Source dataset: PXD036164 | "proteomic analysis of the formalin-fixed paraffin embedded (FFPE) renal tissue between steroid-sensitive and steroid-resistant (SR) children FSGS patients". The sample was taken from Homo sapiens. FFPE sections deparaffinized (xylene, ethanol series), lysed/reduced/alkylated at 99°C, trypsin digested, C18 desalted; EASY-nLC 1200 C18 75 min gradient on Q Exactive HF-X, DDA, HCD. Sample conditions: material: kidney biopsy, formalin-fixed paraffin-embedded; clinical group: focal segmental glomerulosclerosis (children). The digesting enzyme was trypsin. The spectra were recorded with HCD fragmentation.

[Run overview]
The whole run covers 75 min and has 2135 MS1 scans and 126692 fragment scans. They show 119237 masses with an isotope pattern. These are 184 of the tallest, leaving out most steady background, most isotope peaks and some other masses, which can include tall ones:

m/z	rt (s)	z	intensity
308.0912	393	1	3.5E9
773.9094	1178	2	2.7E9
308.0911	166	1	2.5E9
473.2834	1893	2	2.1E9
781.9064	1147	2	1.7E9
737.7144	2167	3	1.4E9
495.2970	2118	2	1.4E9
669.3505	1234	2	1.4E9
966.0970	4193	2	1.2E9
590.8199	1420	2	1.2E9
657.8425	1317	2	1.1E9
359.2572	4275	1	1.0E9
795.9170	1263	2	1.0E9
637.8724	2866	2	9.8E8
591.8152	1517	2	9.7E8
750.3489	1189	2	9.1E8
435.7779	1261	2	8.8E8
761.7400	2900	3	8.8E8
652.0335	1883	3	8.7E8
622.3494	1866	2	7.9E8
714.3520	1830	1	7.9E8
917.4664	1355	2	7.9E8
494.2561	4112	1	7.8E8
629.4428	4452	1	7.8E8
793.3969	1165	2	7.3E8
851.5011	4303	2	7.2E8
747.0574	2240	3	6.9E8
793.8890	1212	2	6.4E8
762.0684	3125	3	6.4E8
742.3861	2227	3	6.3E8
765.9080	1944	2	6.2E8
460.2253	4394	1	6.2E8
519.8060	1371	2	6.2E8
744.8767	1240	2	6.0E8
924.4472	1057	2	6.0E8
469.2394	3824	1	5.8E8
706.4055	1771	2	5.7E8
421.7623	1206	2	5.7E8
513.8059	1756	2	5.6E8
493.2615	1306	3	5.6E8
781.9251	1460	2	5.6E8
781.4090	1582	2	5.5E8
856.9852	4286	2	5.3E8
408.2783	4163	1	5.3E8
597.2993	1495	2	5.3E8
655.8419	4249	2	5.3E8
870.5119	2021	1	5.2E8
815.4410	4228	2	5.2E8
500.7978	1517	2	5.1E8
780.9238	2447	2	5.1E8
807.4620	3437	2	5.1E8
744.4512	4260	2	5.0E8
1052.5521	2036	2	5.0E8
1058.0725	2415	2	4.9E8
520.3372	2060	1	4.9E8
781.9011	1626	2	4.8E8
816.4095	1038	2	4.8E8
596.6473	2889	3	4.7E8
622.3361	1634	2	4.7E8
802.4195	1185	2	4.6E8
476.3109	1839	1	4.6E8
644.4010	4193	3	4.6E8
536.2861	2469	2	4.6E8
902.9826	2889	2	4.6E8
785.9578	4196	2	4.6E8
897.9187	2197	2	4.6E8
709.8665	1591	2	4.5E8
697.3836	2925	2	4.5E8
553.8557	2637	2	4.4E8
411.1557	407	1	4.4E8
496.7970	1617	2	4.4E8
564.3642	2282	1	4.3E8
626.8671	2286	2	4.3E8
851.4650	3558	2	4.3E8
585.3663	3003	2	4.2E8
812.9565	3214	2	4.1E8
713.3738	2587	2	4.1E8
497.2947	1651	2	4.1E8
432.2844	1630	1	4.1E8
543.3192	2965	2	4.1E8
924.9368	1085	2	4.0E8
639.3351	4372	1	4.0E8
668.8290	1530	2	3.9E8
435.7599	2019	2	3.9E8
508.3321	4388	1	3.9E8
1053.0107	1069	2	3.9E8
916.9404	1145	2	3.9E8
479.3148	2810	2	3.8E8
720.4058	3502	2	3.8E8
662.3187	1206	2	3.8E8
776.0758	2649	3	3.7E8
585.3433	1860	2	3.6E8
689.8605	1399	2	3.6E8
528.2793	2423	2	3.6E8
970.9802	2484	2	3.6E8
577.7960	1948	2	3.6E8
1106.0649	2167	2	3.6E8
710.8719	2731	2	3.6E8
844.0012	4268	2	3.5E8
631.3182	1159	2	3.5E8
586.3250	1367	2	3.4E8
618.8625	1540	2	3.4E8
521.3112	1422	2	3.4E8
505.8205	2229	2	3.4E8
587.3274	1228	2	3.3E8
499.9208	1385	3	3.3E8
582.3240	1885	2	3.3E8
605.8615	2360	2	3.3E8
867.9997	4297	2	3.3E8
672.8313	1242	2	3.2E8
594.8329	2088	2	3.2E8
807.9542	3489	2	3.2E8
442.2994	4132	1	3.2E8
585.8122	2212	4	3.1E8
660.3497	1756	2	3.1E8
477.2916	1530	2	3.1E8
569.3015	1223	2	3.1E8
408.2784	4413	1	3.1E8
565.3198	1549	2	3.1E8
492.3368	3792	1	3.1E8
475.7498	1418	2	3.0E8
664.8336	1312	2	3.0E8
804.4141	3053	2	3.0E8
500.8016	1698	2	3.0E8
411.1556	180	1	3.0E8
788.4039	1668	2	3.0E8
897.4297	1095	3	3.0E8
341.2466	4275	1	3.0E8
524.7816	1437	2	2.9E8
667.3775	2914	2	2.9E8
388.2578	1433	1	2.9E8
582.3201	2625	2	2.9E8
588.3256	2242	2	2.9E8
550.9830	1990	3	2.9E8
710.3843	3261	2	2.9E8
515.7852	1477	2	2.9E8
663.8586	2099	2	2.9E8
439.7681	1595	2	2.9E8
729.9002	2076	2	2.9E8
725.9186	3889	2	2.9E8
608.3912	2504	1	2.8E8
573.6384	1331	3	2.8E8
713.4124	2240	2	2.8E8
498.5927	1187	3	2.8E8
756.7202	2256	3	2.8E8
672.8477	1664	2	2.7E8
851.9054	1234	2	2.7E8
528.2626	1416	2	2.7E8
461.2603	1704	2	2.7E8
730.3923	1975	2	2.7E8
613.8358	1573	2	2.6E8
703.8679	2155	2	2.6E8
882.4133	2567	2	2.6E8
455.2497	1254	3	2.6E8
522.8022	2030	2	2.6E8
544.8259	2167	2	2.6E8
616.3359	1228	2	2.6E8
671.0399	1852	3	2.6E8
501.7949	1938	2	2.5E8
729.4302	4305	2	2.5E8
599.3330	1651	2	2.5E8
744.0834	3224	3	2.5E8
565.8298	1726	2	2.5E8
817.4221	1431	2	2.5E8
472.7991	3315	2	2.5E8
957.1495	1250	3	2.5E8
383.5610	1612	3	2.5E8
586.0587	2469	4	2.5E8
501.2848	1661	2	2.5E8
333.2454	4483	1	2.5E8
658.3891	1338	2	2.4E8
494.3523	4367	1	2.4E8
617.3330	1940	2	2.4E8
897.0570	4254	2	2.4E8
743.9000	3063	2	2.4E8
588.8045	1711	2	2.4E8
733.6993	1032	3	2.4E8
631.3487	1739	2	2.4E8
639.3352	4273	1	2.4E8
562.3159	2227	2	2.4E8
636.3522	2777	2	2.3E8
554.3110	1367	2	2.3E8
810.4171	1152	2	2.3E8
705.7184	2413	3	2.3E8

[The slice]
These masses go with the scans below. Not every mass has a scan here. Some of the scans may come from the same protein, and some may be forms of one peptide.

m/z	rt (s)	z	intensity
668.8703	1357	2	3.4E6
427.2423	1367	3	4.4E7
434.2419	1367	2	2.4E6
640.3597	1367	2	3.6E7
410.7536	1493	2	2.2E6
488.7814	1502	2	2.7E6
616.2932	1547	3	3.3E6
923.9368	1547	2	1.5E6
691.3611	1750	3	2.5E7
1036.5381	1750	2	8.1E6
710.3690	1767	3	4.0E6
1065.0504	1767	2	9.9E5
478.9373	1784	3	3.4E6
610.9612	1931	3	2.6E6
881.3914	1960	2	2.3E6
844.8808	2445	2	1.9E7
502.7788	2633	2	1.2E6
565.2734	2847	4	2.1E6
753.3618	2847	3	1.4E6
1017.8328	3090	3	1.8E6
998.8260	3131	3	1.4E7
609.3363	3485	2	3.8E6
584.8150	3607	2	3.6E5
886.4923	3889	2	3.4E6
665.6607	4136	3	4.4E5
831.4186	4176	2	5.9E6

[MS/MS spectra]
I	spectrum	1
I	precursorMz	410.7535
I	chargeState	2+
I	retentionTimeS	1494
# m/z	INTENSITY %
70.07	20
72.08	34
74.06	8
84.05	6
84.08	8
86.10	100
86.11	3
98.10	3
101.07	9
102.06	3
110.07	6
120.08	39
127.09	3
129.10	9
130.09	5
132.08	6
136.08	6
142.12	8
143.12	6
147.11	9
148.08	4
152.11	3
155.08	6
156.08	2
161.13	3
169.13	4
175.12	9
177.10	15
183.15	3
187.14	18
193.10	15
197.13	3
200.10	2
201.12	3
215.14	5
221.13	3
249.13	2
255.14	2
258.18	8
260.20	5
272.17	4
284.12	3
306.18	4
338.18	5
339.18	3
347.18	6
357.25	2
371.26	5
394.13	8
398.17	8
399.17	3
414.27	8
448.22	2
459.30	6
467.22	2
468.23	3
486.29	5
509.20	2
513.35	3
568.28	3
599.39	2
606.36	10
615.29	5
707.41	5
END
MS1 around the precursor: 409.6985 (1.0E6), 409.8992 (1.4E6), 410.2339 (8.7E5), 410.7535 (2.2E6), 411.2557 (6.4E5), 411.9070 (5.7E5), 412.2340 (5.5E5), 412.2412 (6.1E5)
Marked peaks:
74.06: immonium T
84.05: immonium Q-NH3
84.08: immonium K-NH3
86.10: immonium L/I
101.07: immonium Q
120.08: immonium F
129.10: y1-H2O
130.09: y1-NH3
147.11: y1
187.14: a2
197.13: b2-H2O
200.10: int(AQ)
215.14: b2
221.13: int(TF-CO)
249.13: int(TF)
260.20: y2
347.18: int(FAQ)
448.22: int(TFAQ)
459.30: y4
606.36: y5
707.41: y6
Sequence: LTFAQLK (confident)
From: Medium-chain acyl-CoA ligase ACSF2, mitochondrial (ACSF2, Q96CM8)

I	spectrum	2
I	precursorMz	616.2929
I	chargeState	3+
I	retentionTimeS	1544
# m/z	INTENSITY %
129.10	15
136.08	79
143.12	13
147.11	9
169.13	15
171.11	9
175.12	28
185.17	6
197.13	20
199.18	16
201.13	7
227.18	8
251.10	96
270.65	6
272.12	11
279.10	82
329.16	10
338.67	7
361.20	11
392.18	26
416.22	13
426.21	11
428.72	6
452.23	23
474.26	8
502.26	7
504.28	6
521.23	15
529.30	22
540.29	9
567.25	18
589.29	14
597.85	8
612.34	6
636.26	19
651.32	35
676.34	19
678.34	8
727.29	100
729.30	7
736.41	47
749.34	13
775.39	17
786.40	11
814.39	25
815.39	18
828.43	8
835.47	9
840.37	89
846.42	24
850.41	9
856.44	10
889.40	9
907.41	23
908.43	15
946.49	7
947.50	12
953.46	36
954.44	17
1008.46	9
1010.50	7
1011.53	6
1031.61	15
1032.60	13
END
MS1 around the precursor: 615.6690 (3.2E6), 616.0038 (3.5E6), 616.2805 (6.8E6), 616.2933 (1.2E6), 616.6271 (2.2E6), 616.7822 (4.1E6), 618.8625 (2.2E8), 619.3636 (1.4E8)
Marked peaks:
136.08: immonium Y
175.12: y1
338.67: b6++
361.20: y2
416.22: b4
521.23: y3
529.30: b5
612.34: b6-CH4SO
636.26: y4
676.34: b6
749.34: y5
889.40: y7-H2O
907.41: y7
1008.46: y8
Sequence: K(+14.02)GTDIM(+15.99)YTGTLDC(+57.02)WR (leaning) or KGTD(+14.02)IM(+15.99)YTGTLDC(+57.02)WR (doubtful)
The doubt is over which residue is modified.
From: ADP/ATP translocase 2 (SLC25A5, P05141)

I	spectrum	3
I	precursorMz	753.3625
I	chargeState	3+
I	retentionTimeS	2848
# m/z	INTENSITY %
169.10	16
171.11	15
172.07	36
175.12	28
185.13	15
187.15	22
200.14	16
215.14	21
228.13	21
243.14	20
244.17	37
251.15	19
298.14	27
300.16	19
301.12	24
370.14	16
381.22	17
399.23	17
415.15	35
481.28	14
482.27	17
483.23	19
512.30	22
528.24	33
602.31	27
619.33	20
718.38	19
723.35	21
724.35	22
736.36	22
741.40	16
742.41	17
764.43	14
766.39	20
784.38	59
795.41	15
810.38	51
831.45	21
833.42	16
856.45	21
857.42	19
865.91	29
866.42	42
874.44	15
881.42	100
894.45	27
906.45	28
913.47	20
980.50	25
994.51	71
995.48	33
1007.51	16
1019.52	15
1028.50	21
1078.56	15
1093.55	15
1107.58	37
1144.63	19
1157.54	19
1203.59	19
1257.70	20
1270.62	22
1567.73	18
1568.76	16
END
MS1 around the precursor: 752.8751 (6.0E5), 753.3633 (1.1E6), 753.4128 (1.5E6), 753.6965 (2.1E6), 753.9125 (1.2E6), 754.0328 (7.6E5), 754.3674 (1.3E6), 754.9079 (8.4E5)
Marked peaks:
172.07: b2
244.17: y2
298.14: int(PAE)
301.12: b3
381.22: y3
482.27: y4
528.24: b5
602.31: y5-NH3
619.33: y5
766.39: y6
784.38: y13++
857.42: y14-NH3++
865.91: y14++
866.42: y14++ 13C
913.47: y7
1028.50: y8
1157.54: y9
1270.62: y10
1567.73: y13
Sequence: (+57.02)-GGENIYPAELEDFFHTHPK (leaning)
From: Medium-chain acyl-CoA ligase ACSF2, mitochondrial (ACSF2, Q96CM8), if the peptide is right

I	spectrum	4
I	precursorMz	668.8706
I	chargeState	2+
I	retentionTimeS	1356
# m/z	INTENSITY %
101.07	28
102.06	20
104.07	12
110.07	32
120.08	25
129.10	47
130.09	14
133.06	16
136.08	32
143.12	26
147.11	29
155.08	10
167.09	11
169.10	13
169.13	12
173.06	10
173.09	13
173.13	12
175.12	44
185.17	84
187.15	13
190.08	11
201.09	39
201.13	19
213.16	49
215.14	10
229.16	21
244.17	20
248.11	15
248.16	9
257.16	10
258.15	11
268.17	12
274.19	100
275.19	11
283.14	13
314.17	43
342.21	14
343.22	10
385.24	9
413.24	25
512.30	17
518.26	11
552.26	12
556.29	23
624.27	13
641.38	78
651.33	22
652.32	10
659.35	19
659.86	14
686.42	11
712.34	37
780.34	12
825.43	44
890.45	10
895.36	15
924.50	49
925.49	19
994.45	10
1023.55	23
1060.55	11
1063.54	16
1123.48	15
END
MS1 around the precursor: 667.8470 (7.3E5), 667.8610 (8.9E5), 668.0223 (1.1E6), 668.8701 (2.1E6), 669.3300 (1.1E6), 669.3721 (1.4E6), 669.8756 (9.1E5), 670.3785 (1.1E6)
Marked peaks:
102.06: a1
110.07: immonium H
173.09: a2
175.12: y1
201.09: b2
257.16: y2-NH3
274.19: y2
314.17: b3
413.24: b4
518.26: y4
659.86: precursor-H2O++
712.34: y5
825.43: y6
924.50: y7
1063.54: b9
Sequence: EALVVLH(+57.02)EDVR (leaning)
From: Medium-chain acyl-CoA ligase ACSF2, mitochondrial (ACSF2, Q96CM8), if the peptide is right

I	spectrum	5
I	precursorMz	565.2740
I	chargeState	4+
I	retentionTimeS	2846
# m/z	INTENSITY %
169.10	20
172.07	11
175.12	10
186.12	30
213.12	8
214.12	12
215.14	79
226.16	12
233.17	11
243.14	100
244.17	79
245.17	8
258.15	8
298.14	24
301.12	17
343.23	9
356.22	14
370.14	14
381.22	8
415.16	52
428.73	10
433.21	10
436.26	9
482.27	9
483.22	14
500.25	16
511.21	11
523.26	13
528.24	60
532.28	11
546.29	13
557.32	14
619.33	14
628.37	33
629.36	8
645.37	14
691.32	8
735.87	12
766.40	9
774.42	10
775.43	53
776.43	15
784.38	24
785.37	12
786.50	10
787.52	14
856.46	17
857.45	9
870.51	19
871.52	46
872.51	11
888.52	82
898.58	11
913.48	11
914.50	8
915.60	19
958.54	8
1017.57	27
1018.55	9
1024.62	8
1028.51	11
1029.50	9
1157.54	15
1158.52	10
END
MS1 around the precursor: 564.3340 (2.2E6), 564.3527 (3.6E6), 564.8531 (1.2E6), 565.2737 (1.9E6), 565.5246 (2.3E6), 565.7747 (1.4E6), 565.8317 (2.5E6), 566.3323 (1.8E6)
Marked peaks:
172.07: b2
226.16: y2-H2O
244.17: y2
298.14: int(PAE)
301.12: b3
381.22: y3
415.16: b4
482.27: y4
500.25: a5
511.21: b5-NH3
523.26: y13+++
528.24: b5
619.33: y5
691.32: y11-H2O++
735.87: y12++
766.40: y6
784.38: y13++
913.48: y7
1028.51: y8
1157.54: y9
Sequence: (+57.02)-GGENIYPAELEDFFHTHPK (leaning)
From: Medium-chain acyl-CoA ligase ACSF2, mitochondrial (ACSF2, Q96CM8), if the peptide is right

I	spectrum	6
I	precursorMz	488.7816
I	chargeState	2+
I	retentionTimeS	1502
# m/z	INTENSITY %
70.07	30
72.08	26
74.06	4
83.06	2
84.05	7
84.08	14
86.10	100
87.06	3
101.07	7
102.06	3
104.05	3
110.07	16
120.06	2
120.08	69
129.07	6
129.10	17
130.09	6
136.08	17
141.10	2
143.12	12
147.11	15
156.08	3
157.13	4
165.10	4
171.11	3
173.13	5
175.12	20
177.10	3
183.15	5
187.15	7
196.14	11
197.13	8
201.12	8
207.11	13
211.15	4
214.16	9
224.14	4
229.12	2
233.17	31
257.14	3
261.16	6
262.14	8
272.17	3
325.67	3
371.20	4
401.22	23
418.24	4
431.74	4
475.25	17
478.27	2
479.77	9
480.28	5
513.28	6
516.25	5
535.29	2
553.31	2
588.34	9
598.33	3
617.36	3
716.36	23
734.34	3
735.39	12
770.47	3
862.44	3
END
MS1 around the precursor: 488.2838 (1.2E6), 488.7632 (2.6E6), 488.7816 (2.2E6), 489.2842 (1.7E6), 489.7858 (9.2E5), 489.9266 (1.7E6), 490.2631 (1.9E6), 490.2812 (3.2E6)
Marked peaks:
72.08: immonium V
84.05: immonium Q-NH3
84.08: immonium K-NH3
86.10: immonium L/I
101.07: a1
120.08: immonium F
129.10: y1-H2O
130.09: y1-NH3
143.12: int(LG-CO)
147.11: y1
171.11: int(LG)
214.16: a2
224.14: b2-H2O
233.17: int(IF-CO)
261.16: int(IF)
262.14: y2
475.25: y5
479.77: precursor-H2O++
588.34: y6
Sequence: QIFLGGVDK (confident)
From: ADP/ATP translocase 2 (SLC25A5, P05141) (or a close relative)

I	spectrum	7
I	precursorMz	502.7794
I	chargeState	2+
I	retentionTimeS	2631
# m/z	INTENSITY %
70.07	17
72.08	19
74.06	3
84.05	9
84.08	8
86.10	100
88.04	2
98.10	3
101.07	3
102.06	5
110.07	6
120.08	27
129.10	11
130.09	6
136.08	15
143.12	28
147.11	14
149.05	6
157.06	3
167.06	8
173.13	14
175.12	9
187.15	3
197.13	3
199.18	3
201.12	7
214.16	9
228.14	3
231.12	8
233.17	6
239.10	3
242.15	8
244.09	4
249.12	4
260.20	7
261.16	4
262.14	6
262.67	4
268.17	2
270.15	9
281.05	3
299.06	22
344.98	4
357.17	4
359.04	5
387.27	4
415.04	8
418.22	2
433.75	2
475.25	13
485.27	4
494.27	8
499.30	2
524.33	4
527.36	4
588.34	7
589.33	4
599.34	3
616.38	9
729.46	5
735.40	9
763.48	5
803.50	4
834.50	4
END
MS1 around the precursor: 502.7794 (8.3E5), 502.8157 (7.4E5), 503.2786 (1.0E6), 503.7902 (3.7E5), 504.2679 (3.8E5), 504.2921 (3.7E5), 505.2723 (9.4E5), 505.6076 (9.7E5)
Compared with scan 6, the neutral mass is about 28.00 Da heavier. Shared peaks include scan 6's y1, y2, y5 and y6.
Marked peaks:
72.08: immonium V
84.05: immonium Q-NH3
84.08: immonium K-NH3
86.10: immonium L/I
88.04: immonium D
101.07: immonium Q
120.08: immonium F
129.10: y1-H2O
130.09: y1-NH3
147.11: y1
157.06: b1
228.14: int(LGG)
233.17: int(IF-CO)
242.15: a2
261.16: int(IF)
262.14: y2
270.15: b2
418.22: y4
475.25: y5
494.27: precursor-NH3++
588.34: y6
735.40: y7
Sequence: (+27.99)-QIFLGGVDK (fairly confident)
From: ADP/ATP translocase 2 (SLC25A5, P05141) (or a close relative)

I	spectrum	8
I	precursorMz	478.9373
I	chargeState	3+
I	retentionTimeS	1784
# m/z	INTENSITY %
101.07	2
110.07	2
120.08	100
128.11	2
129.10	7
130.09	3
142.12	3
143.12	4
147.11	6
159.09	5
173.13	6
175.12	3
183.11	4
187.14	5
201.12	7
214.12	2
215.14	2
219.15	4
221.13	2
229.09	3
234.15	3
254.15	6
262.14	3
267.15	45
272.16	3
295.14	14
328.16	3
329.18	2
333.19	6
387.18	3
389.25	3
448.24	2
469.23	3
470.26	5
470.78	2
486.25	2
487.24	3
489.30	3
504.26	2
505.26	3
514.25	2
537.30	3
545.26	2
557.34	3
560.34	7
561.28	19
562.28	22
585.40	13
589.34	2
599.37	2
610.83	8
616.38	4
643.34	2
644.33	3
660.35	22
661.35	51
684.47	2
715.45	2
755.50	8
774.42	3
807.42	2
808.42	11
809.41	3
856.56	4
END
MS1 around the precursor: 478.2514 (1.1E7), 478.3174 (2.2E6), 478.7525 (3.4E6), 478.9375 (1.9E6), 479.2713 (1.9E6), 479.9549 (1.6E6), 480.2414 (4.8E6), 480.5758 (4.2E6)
Marked peaks:
101.07: immonium Q
120.08: immonium F
129.10: y1-H2O
130.09: y1-NH3
147.11: y1
187.14: a2
215.14: b2
262.14: y2
486.25: y4-H2O
487.24: y4-NH3
504.26: y4
537.30: y9++
610.83: y10++
661.35: y11++
Sequence: LTFAQLKEE(+14.02)VDK (leaning) or LTFAQLK(+14.02)EEVDK (doubtful) or LTFAQLKEEVD(+14.02)K (doubtful)
The doubt is over which residue is modified.
From: Medium-chain acyl-CoA ligase ACSF2, mitochondrial (ACSF2, Q96CM8)

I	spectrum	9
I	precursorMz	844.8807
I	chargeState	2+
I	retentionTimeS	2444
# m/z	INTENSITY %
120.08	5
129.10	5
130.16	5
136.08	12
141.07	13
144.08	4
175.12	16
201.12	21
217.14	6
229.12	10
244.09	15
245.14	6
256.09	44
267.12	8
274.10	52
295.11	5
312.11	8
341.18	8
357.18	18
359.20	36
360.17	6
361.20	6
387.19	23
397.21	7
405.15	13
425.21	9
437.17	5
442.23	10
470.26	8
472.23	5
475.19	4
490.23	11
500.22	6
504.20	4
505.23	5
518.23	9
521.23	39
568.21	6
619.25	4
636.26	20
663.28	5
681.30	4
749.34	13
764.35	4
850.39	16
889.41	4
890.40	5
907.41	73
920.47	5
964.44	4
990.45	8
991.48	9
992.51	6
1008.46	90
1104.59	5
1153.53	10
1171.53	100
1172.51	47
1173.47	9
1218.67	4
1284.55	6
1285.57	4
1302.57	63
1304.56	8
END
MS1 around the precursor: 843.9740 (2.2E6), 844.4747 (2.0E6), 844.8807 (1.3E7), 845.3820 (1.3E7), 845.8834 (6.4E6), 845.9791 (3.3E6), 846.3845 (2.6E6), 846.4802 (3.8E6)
Marked peaks:
136.08: immonium Y
141.07: b2-H2O
175.12: y1
201.12: int(DI-CO)
229.12: int(DI)
256.09: b3-H2O
267.12: int(MY-CO)
274.10: b3
295.11: int(MY)
359.20: a4
361.20: y2
387.19: b4
490.23: a5
500.22: b5-H2O
504.20: y3-NH3
518.23: b5
521.23: y3
636.26: y4
663.28: b6-H2O
681.30: b6
749.34: y5
850.39: y6
889.41: y7-H2O
907.41: y7
990.45: y8-H2O
1008.46: y8
1153.53: y9-H2O
1171.53: y9
1284.55: y10-H2O
1302.57: y10
Sequence: GTDIMYTGTLDC(+57.02)WR (confident)
From: ADP/ATP translocase 2 (SLC25A5, P05141)

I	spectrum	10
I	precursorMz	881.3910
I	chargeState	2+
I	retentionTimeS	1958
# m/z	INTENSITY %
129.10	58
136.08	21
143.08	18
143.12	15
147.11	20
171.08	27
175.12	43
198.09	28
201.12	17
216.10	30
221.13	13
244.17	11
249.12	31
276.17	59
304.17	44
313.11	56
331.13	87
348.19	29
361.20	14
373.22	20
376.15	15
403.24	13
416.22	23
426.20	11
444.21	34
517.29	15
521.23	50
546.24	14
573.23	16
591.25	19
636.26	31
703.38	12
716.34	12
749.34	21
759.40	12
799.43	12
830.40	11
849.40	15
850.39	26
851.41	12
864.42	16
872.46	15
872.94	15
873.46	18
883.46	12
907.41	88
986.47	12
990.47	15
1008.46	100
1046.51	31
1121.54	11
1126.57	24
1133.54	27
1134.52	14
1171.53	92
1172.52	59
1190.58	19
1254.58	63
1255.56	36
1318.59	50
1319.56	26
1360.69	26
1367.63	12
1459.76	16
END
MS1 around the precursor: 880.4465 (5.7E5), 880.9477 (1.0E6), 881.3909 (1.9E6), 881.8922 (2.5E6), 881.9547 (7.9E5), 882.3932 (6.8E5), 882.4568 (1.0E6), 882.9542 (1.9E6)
Relative to scan 9, the neutral mass is about 73.02 Da heavier. Shared peaks include that scan's y2, y3, y4, y5, y6, y7, y8 and y9. Shifted by that mass: scan 9's b5 to 591.25.
Marked peaks:
136.08: immonium Y
175.12: y1
198.09: b2-H2O
216.10: b2
313.11: b3-H2O
331.13: b3
361.20: y2
416.22: a4
426.20: b4-H2O
444.21: b4
521.23: y3
573.23: b5-H2O
591.25: b5
636.26: y4
749.34: y5
850.39: y6
907.41: y7
1008.46: y8
1171.53: y9
Sequence: (+57.02)-GTDIM(+15.99)YTGTLDC(+57.02)WR (leaning)
From: ADP/ATP translocase 2 (SLC25A5, P05141), if the peptide is right

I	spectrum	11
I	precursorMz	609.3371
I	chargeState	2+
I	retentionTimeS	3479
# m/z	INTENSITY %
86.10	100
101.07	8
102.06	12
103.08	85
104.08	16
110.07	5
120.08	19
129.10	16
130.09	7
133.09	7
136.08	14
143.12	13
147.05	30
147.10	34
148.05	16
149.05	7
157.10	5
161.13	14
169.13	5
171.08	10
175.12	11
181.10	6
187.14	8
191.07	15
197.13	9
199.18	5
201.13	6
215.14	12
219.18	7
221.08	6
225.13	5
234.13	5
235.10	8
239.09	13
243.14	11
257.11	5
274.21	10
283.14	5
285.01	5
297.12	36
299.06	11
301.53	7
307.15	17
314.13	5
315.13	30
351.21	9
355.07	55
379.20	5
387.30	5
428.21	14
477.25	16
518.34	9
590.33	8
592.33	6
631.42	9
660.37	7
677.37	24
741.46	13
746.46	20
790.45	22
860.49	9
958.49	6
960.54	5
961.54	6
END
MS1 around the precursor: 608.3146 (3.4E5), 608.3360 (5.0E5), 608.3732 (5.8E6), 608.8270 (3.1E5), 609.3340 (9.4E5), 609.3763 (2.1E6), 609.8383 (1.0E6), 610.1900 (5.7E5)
Marked peaks:
86.10: immonium L/I
129.10: y1-H2O
130.09: y1-NH3
171.08: b2
297.12: b4-H2O
307.15: y2
315.13: b4
428.21: b5
477.25: y4
590.33: y5
677.37: y6
790.45: y7
960.54: y9
961.54: y9 13C
Sequence: (+27.99)-AASGLLSIGLC(+57.02)K (fairly confident)
From: Medium-chain acyl-CoA ligase ACSF2, mitochondrial (ACSF2, Q96CM8)

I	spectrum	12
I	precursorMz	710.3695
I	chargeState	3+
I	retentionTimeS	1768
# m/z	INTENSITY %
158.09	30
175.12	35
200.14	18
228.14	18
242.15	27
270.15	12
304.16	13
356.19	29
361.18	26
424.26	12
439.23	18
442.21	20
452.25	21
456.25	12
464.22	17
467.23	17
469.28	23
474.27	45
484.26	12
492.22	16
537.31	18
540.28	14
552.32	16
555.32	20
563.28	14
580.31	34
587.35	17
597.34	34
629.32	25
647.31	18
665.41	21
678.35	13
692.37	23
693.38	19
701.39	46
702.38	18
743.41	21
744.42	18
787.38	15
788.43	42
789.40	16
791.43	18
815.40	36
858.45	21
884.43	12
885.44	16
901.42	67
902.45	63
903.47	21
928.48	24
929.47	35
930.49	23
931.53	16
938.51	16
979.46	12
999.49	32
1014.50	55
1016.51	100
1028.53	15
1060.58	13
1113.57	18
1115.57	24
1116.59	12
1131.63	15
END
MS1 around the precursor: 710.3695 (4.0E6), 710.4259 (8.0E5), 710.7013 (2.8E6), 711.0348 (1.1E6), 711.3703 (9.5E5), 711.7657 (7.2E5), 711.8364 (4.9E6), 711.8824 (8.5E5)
Marked peaks:
158.09: y1-NH3
175.12: y1
200.14: int(NI-CO)
228.14: int(NI)
304.16: y2
361.18: y3
442.21: b8-H2O++
456.25: y4-H2O
474.27: y4
587.35: y5
701.39: y6
787.38: b7
788.43: y7
885.44: y8-NH3
901.42: b8
999.49: y9-NH3
1014.50: b9
1016.51: y9
1113.57: b10
1115.57: y10
Sequence: GATLSH(+57.02)YNIVNNSNILGER (tentative) or (+57.02)-GATLSHYNIVNNSNILGER (doubtful)
The doubt is over which residue is modified.
From: Medium-chain acyl-CoA ligase ACSF2, mitochondrial (ACSF2, Q96CM8), if the peptide is right

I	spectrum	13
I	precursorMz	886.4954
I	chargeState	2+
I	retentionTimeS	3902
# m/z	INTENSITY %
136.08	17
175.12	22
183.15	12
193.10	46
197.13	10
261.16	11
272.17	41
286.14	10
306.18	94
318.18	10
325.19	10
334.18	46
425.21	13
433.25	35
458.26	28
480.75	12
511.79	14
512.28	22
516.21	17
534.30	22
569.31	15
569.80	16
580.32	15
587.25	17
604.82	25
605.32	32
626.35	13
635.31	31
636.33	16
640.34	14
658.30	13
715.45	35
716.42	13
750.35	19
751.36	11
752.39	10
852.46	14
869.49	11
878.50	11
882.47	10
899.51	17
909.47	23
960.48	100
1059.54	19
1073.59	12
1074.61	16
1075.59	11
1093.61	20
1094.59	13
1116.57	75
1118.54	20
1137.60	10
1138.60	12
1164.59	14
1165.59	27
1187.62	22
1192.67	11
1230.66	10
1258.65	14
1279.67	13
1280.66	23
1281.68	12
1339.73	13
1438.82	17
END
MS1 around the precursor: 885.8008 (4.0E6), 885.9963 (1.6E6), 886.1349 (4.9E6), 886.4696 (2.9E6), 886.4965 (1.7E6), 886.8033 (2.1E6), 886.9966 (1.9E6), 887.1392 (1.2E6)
Marked peaks:
136.08: immonium Y
193.10: a1
306.18: a2
334.18: b2
433.25: b3
580.32: b4
715.45: y7
878.50: y8
1075.59: y10-H2O
1093.61: y10
1137.60: b9-NH3
1138.60: b9-NH3 13C
1192.67: y11
1339.73: y12
1438.82: y13
Sequence: (+57.02)-YIVFVTNYPLTISGK (doubtful)
From: Medium-chain acyl-CoA ligase ACSF2, mitochondrial (ACSF2, Q96CM8), if the peptide is right

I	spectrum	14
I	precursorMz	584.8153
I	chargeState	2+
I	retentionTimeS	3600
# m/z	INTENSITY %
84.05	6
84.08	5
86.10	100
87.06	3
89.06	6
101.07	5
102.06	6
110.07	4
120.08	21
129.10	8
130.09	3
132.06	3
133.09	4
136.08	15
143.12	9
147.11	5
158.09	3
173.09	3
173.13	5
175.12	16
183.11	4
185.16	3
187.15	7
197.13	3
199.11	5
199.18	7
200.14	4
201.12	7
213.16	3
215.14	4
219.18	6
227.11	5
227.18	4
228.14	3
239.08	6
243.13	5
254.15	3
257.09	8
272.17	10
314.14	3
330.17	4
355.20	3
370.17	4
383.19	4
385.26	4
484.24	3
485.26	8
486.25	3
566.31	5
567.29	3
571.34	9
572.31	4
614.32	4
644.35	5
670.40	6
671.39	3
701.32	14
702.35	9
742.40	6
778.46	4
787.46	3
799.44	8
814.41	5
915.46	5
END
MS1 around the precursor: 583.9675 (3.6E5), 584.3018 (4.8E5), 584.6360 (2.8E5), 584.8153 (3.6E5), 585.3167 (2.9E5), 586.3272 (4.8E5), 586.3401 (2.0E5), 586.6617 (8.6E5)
Marked peaks:
84.05: immonium E-H2O
86.10: immonium L/I
87.06: immonium N
102.06: immonium E
158.09: y1-NH3
175.12: y1
228.14: int(GGL)
239.08: b3-H2O
257.09: b3
272.17: y2
370.17: b4
385.26: y3
571.34: y4
670.40: y5
799.44: y6
Sequence: (+27.99)-NGGLEVWLPR (fairly confident)
From: Solute carrier family 22 member 6 (SLC22A6, Q4U2R8)

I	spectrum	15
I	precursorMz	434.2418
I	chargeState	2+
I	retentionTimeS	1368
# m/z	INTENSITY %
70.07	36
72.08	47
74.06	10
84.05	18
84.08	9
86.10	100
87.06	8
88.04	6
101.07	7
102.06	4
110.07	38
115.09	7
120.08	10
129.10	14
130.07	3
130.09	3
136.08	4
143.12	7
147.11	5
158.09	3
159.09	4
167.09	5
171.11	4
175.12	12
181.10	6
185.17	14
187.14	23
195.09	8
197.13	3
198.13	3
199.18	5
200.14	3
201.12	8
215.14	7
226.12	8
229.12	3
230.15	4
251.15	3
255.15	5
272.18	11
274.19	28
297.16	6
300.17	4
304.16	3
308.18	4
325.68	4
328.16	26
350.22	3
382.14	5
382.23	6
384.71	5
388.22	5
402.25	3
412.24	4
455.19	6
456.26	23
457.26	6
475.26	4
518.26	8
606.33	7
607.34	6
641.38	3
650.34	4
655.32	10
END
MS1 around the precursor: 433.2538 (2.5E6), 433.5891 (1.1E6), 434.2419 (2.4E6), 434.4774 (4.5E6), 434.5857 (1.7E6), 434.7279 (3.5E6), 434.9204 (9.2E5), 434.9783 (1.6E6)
Marked peaks:
72.08: immonium V
84.05: immonium E-H2O
86.10: immonium L/I
88.04: immonium D
102.06: immonium E
110.07: immonium H
158.09: y1-NH3
175.12: y1
185.17: a2
251.15: int(LH)
274.19: y2
328.16: y5++
350.22: b3
382.14: int(HED)
384.71: y6++
518.26: y4
655.32: y5
Sequence: VLHEDVR (fairly confident)
From: Medium-chain acyl-CoA ligase ACSF2, mitochondrial (ACSF2, Q96CM8)

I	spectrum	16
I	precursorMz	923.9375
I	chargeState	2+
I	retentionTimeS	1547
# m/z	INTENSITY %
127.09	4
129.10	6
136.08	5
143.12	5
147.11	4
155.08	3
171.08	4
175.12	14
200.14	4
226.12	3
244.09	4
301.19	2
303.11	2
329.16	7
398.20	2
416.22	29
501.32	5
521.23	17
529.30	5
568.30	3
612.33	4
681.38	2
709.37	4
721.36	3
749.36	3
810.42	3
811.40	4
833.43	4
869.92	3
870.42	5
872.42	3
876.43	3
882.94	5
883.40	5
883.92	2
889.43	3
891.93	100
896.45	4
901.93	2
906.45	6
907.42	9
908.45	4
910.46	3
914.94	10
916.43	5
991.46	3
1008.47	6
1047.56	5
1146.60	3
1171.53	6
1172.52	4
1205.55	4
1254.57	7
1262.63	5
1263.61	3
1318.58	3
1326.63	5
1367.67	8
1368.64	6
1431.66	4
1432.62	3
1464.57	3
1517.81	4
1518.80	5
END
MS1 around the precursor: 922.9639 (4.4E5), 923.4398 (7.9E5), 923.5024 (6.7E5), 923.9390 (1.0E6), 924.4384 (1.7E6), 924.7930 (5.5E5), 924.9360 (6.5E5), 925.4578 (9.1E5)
Relative to scan 9, the neutral mass is about 158.11 Da heavier. Recurring here: that scan's y1, y3, y7, y8 and y9.
Marked peaks:
136.08: immonium Y
175.12: y1
200.14: b2
301.19: b3
398.20: b4-H2O
416.22: b4
521.23: y3
529.30: b5
907.42: y7
914.94: precursor-H2O++
1008.47: y8
1171.53: y9
1254.57: y10-CH4SO
1262.63: b12-CH4SO
1318.58: y10
1326.63: b12
1431.66: y11
Sequence: K(+14.02)GTDIM(+15.99)YTGTLDC(+57.02)WR (fairly confident)
From: ADP/ATP translocase 2 (SLC25A5, P05141)

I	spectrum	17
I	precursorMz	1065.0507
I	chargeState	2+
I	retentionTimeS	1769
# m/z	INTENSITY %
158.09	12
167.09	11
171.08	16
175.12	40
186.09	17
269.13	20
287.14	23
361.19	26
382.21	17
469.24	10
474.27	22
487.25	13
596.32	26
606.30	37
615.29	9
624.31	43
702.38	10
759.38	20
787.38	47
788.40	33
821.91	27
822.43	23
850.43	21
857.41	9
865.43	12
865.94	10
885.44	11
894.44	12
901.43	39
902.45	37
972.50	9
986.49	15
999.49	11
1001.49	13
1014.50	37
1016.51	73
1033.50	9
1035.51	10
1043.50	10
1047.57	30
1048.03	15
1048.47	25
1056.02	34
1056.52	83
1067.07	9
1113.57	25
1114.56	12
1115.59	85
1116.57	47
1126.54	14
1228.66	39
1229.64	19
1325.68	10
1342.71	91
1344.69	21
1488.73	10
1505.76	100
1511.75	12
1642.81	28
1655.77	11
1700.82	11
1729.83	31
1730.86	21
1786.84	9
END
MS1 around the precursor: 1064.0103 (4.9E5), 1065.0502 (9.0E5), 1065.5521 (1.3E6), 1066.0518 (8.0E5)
Marked peaks:
158.09: a2
175.12: y1
186.09: b2
269.13: b3-H2O
287.14: b3
361.19: y3
382.21: b4-H2O
469.24: b5-H2O
474.27: y4
487.25: b5
596.32: a6
606.30: b6-H2O
624.31: b6
759.38: a7
787.38: b7
821.91: y14++
865.43: y15++
885.44: y8-NH3
901.43: b8
972.50: y17++
999.49: y9-NH3
1014.50: b9
1016.51: y9
1056.02: precursor-H2O++
1056.52: precursor-NH3++
1113.57: b10
1115.59: y10
1228.66: y11
1325.68: y12-NH3
1342.71: y12
1488.73: y13-NH3
1505.76: y13
1642.81: y14
1729.83: y15
Sequence: (+57.02)-GATLSHYNIVNNSNILGER (leaning)
From: Medium-chain acyl-CoA ligase ACSF2, mitochondrial (ACSF2, Q96CM8), if the peptide is right

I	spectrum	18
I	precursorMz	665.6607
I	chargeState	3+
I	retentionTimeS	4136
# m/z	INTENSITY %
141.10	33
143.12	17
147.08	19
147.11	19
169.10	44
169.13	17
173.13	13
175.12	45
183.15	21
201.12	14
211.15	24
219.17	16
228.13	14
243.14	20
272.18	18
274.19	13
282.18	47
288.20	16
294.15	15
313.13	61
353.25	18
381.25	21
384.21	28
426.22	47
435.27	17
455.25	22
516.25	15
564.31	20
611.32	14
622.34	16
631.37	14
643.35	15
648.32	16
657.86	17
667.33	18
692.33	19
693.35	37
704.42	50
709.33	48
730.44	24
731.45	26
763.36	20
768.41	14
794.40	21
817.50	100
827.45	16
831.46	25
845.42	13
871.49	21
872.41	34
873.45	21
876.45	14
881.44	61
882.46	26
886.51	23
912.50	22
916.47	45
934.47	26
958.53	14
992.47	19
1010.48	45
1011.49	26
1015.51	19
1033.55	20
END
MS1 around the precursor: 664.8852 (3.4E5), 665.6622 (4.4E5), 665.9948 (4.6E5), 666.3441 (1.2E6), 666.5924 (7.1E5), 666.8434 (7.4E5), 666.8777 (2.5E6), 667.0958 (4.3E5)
Marked peaks:
175.12: y1
282.18: int(IPA)
288.20: y2
313.13: b2
426.22: b3
435.27: y3
564.31: y4
692.33: y11-H2O++
693.35: y5
709.33: b6
794.40: y6
872.41: b7
881.44: y7
992.47: y8-H2O
1010.48: y8
Sequence: (+27.99)-HFIPADYLESTEEFIR (fairly confident)
From: Sorbin and SH3 domain-containing protein 1 (SORBS1, Q9BX66)

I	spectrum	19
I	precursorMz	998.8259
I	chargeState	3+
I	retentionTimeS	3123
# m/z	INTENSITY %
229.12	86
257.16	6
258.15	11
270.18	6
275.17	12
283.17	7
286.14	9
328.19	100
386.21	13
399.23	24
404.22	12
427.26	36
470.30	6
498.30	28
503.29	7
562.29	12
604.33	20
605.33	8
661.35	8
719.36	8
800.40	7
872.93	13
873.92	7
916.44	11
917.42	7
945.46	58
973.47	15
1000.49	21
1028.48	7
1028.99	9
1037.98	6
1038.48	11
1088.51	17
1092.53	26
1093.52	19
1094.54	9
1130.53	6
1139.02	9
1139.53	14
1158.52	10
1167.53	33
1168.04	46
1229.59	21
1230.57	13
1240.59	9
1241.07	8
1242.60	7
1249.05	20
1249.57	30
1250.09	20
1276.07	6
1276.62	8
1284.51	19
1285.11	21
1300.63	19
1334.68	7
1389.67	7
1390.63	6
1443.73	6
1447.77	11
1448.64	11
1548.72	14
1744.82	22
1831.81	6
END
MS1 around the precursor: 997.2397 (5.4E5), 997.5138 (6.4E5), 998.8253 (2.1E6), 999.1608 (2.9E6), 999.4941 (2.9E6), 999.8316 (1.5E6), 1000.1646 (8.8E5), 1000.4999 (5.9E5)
Marked peaks:
229.12: b2
257.16: y2-H2O
258.15: y2-NH3
270.18: int(VVA)
275.17: y2
328.19: b3
386.21: y3-H2O
404.22: y3
427.26: b4
470.30: a5
498.30: b5
503.29: y4
604.33: y5
661.35: b6
719.36: y6
872.93: y15++
916.44: y16++
945.46: y8
973.47: y17++
1028.99: y18-H2O++
1037.98: y18++
1038.48: y18++ 13C
1088.51: y19++
1092.53: y9
1130.53: y20-NH3++
1139.02: y20++
1139.53: y20++ 13C
1158.52: y21-H2O++
1167.53: y21++
1229.59: y10
1240.59: y22-NH3++
1276.07: y23-NH3++
1300.63: y11
1548.72: y13
Sequence: DLVVAYGTTENSPVTFAHFPEDTVEQK (confident)
From: Medium-chain acyl-CoA ligase ACSF2, mitochondrial (ACSF2, Q96CM8)

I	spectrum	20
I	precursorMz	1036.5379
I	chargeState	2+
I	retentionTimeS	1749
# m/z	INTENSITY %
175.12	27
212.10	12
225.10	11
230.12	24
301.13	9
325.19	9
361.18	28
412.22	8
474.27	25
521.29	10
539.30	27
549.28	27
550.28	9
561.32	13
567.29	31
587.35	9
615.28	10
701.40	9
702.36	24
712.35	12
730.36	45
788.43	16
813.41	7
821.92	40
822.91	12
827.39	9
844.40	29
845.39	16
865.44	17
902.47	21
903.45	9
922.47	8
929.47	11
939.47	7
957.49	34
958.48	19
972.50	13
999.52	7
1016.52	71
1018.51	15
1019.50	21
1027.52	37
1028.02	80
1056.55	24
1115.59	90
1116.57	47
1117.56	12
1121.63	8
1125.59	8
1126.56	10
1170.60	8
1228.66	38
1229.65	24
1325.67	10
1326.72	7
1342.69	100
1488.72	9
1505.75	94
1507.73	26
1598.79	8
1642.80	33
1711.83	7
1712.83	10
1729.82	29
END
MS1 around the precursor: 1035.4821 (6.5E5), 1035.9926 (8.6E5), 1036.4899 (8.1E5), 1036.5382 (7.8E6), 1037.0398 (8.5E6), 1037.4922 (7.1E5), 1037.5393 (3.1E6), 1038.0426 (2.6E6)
Marked peaks:
175.12: y1
212.10: b3-H2O
225.10: int(SH)
230.12: b3
301.13: int(HY)
325.19: b4-H2O
361.18: y3
412.22: b5-H2O
474.27: y4
539.30: a6
549.28: b6-H2O
567.29: b6
587.35: y5
701.40: y6
702.36: a7
712.35: b7-H2O
730.36: b7
788.43: y7
813.41: y14-NH3++
821.92: y14++
844.40: b8
865.44: y15++
902.47: y8
939.47: b9-H2O
957.49: b9
972.50: y17++
999.52: y18-NH3++
1016.52: y9
1027.52: precursor-H2O++
1028.02: precursor-NH3++
1056.55: b10
1115.59: y10
1170.60: b11
1228.66: y11
1325.67: y12-NH3
1598.79: b15
1712.83: y15-NH3
Sequence: GATLSHYNIVNNSNILGER (confident)
From: Medium-chain acyl-CoA ligase ACSF2, mitochondrial (ACSF2, Q96CM8)

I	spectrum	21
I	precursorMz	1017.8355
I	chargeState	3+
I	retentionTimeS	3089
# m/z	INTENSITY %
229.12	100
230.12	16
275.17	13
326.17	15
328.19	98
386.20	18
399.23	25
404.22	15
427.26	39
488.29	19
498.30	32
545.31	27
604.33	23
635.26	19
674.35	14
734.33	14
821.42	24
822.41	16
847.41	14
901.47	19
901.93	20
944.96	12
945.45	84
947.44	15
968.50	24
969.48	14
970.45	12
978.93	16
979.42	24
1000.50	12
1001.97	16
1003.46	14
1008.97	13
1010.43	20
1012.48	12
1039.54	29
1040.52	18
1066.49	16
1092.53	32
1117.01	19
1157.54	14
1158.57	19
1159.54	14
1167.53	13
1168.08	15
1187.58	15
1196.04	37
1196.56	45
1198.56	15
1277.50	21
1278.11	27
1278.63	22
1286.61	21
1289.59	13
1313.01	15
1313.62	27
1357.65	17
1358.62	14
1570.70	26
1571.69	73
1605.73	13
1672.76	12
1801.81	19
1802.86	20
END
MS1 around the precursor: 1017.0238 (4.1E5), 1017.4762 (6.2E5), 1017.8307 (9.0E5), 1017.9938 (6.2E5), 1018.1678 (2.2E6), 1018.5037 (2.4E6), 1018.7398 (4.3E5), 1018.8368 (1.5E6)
Against scan 19, the neutral mass is about 57.03 Da heavier. Recurring here: scan 19's b3, b4, b5, y2, y3, y5, y8 and y9. Shifted by that mass, divided by the ion's charge: that scan's y10 to 1286.61, y11 to 1357.65, y13 to 1605.73, y16++ to 944.96, y17++ to 1001.97.
Marked peaks:
229.12: b2
275.17: y2
328.19: b3
386.20: y3-H2O
404.22: y3
427.26: b4
498.30: b5
604.33: y5
944.96: y16++
945.45: y8
1001.97: y17++
1066.49: y18++
1092.53: y9
1117.01: y19++
1167.53: y20++
1196.04: y21++
1286.61: y10
1357.65: y11
1605.73: y13
Sequence: DLVVAYGTTENSPVTFAH(+57.02)FPEDTVEQK (fairly confident)
From: Medium-chain acyl-CoA ligase ACSF2, mitochondrial (ACSF2, Q96CM8)

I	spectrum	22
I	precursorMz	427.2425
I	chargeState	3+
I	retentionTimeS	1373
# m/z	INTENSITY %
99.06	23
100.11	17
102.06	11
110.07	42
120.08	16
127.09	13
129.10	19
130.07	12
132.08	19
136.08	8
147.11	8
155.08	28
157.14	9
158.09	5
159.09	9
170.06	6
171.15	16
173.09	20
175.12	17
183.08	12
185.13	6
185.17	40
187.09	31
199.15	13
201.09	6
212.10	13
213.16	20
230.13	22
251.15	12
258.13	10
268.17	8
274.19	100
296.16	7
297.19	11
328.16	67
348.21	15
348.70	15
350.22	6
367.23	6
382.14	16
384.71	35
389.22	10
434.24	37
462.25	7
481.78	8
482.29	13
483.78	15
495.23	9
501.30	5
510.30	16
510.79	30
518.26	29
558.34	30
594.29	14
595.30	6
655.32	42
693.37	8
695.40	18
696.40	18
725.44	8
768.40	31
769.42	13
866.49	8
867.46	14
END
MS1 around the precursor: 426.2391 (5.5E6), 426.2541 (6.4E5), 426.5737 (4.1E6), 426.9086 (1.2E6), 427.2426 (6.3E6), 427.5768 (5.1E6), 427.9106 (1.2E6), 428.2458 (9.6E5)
Compared with scan 15, the neutral mass is about 412.24 Da heavier. The two peak together, so the shorter may have broken off the longer in the ion source. The peaks in common include that scan's y1, y2, y4, y5, y5++ and y6++.
Marked peaks:
102.06: a1
110.07: immonium H
157.14: int(AL-CO)
158.09: y1-NH3
171.15: int(VV-CO)
173.09: a2
175.12: y1
183.08: b2-H2O
185.13: int(AL)
185.17: int(LV-CO)
199.15: int(VV)
201.09: b2
213.16: int(LV)
251.15: int(LH)
274.19: y2
296.16: b3-H2O
328.16: y5++
350.22: int(VLH)
382.14: int(HED)
384.71: y6++
389.22: y3
434.24: y7++
483.78: y8++
518.26: y4
655.32: y5
768.40: y6
867.46: y7
Sequence: EALVVLHEDVR (confident)
From: Medium-chain acyl-CoA ligase ACSF2, mitochondrial (ACSF2, Q96CM8)

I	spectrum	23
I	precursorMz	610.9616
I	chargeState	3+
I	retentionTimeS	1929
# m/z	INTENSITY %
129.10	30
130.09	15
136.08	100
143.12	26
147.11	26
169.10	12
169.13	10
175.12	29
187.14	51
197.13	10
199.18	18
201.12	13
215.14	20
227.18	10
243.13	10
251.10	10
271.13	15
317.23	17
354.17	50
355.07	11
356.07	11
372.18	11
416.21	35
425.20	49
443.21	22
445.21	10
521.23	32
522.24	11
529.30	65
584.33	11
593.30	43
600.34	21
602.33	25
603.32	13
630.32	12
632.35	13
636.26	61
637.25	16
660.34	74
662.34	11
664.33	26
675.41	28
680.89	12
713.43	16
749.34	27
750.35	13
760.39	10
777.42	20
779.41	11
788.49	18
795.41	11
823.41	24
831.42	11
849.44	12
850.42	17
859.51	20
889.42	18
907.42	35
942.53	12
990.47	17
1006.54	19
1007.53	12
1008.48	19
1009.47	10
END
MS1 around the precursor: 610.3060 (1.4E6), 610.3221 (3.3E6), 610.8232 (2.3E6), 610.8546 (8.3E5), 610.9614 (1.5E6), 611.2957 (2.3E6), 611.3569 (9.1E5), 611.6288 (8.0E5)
Marked peaks:
136.08: immonium Y
175.12: y1
416.21: b4
445.21: y7-H2O++
521.23: y3
529.30: b5
632.35: a6
636.26: y4
660.34: b6
749.34: y5
795.41: a7
823.41: b7
907.42: y7
1008.48: y8
Sequence: K(+14.02)GTDIMYTGTLDC(+57.02)WR (tentative) or KGTD(+14.02)IMYTGTLDC(+57.02)WR (tentative)
The doubt is over which residue is modified.
From: ADP/ATP translocase 2 (SLC25A5, P05141)

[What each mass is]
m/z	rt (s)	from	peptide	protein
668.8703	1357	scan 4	EALVVLH(+57.02)EDVR (uncertain)	ACSF2, if the peptide is right
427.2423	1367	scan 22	EALVVLHEDVR	ACSF2
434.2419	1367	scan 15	VLHEDVR	ACSF2
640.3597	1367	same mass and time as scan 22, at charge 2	EALVVLHEDVR	ACSF2
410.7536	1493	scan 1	LTFAQLK	ACSF2
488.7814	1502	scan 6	QIFLGGVDK	SLC25A5 (or a close relative)
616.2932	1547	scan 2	K(+14.02)GTDIM(+15.99)YTGTLDC(+57.02)WR (site uncertain)	SLC25A5
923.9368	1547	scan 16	K(+14.02)GTDIM(+15.99)YTGTLDC(+57.02)WR	SLC25A5
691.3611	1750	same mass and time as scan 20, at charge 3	GATLSHYNIVNNSNILGER	ACSF2
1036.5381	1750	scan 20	GATLSHYNIVNNSNILGER	ACSF2
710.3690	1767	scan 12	GATLSH(+57.02)YNIVNNSNILGER (only a guess)	ACSF2, if the peptide is right
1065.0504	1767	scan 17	(+57.02)-GATLSHYNIVNNSNILGER (uncertain)	ACSF2, if the peptide is right
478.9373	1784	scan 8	LTFAQLKEE(+14.02)VDK (site uncertain)	ACSF2
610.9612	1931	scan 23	K(+14.02)GTDIMYTGTLDC(+57.02)WR (site uncertain)	SLC25A5
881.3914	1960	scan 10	(+57.02)-GTDIM(+15.99)YTGTLDC(+57.02)WR (uncertain)	SLC25A5, if the peptide is right
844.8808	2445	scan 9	GTDIMYTGTLDC(+57.02)WR	SLC25A5
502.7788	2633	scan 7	(+27.99)-QIFLGGVDK	SLC25A5 (or a close relative)
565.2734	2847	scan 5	(+57.02)-GGENIYPAELEDFFHTHPK (uncertain)	ACSF2, if the peptide is right
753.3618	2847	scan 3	(+57.02)-GGENIYPAELEDFFHTHPK (uncertain)	ACSF2, if the peptide is right
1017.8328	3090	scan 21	DLVVAYGTTENSPVTFAH(+57.02)FPEDTVEQK	ACSF2
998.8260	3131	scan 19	DLVVAYGTTENSPVTFAHFPEDTVEQK	ACSF2
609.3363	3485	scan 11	(+27.99)-AASGLLSIGLC(+57.02)K	ACSF2
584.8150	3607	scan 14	(+27.99)-NGGLEVWLPR	SLC22A6
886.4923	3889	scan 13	(+57.02)-YIVFVTNYPLTISGK (only a guess)	ACSF2, if the peptide is right
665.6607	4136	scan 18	(+27.99)-HFIPADYLESTEEFIR	SORBS1
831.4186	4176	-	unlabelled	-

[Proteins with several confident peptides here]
- Scans 1, 8, 11, 15, 19, 20, 21 and 22: 7 peptides of Medium-chain acyl-CoA ligase ACSF2, mitochondrial (ACSF2, Q96CM8). These scans cover residues 89-123, 272-290 and 403-429 of its 615 residues. Scans 3, 4, 5, 12, 13 and 17 may belong here too.
- Scans 2, 6, 7, 9, 16 and 23: 3 peptides of ADP/ATP translocase 2 (SLC25A5, P05141). These scans cover residues 97-105 and 245-259 of its 298 residues. 1 of the peptides could also come from a close relative. Scan 10 may belong here too.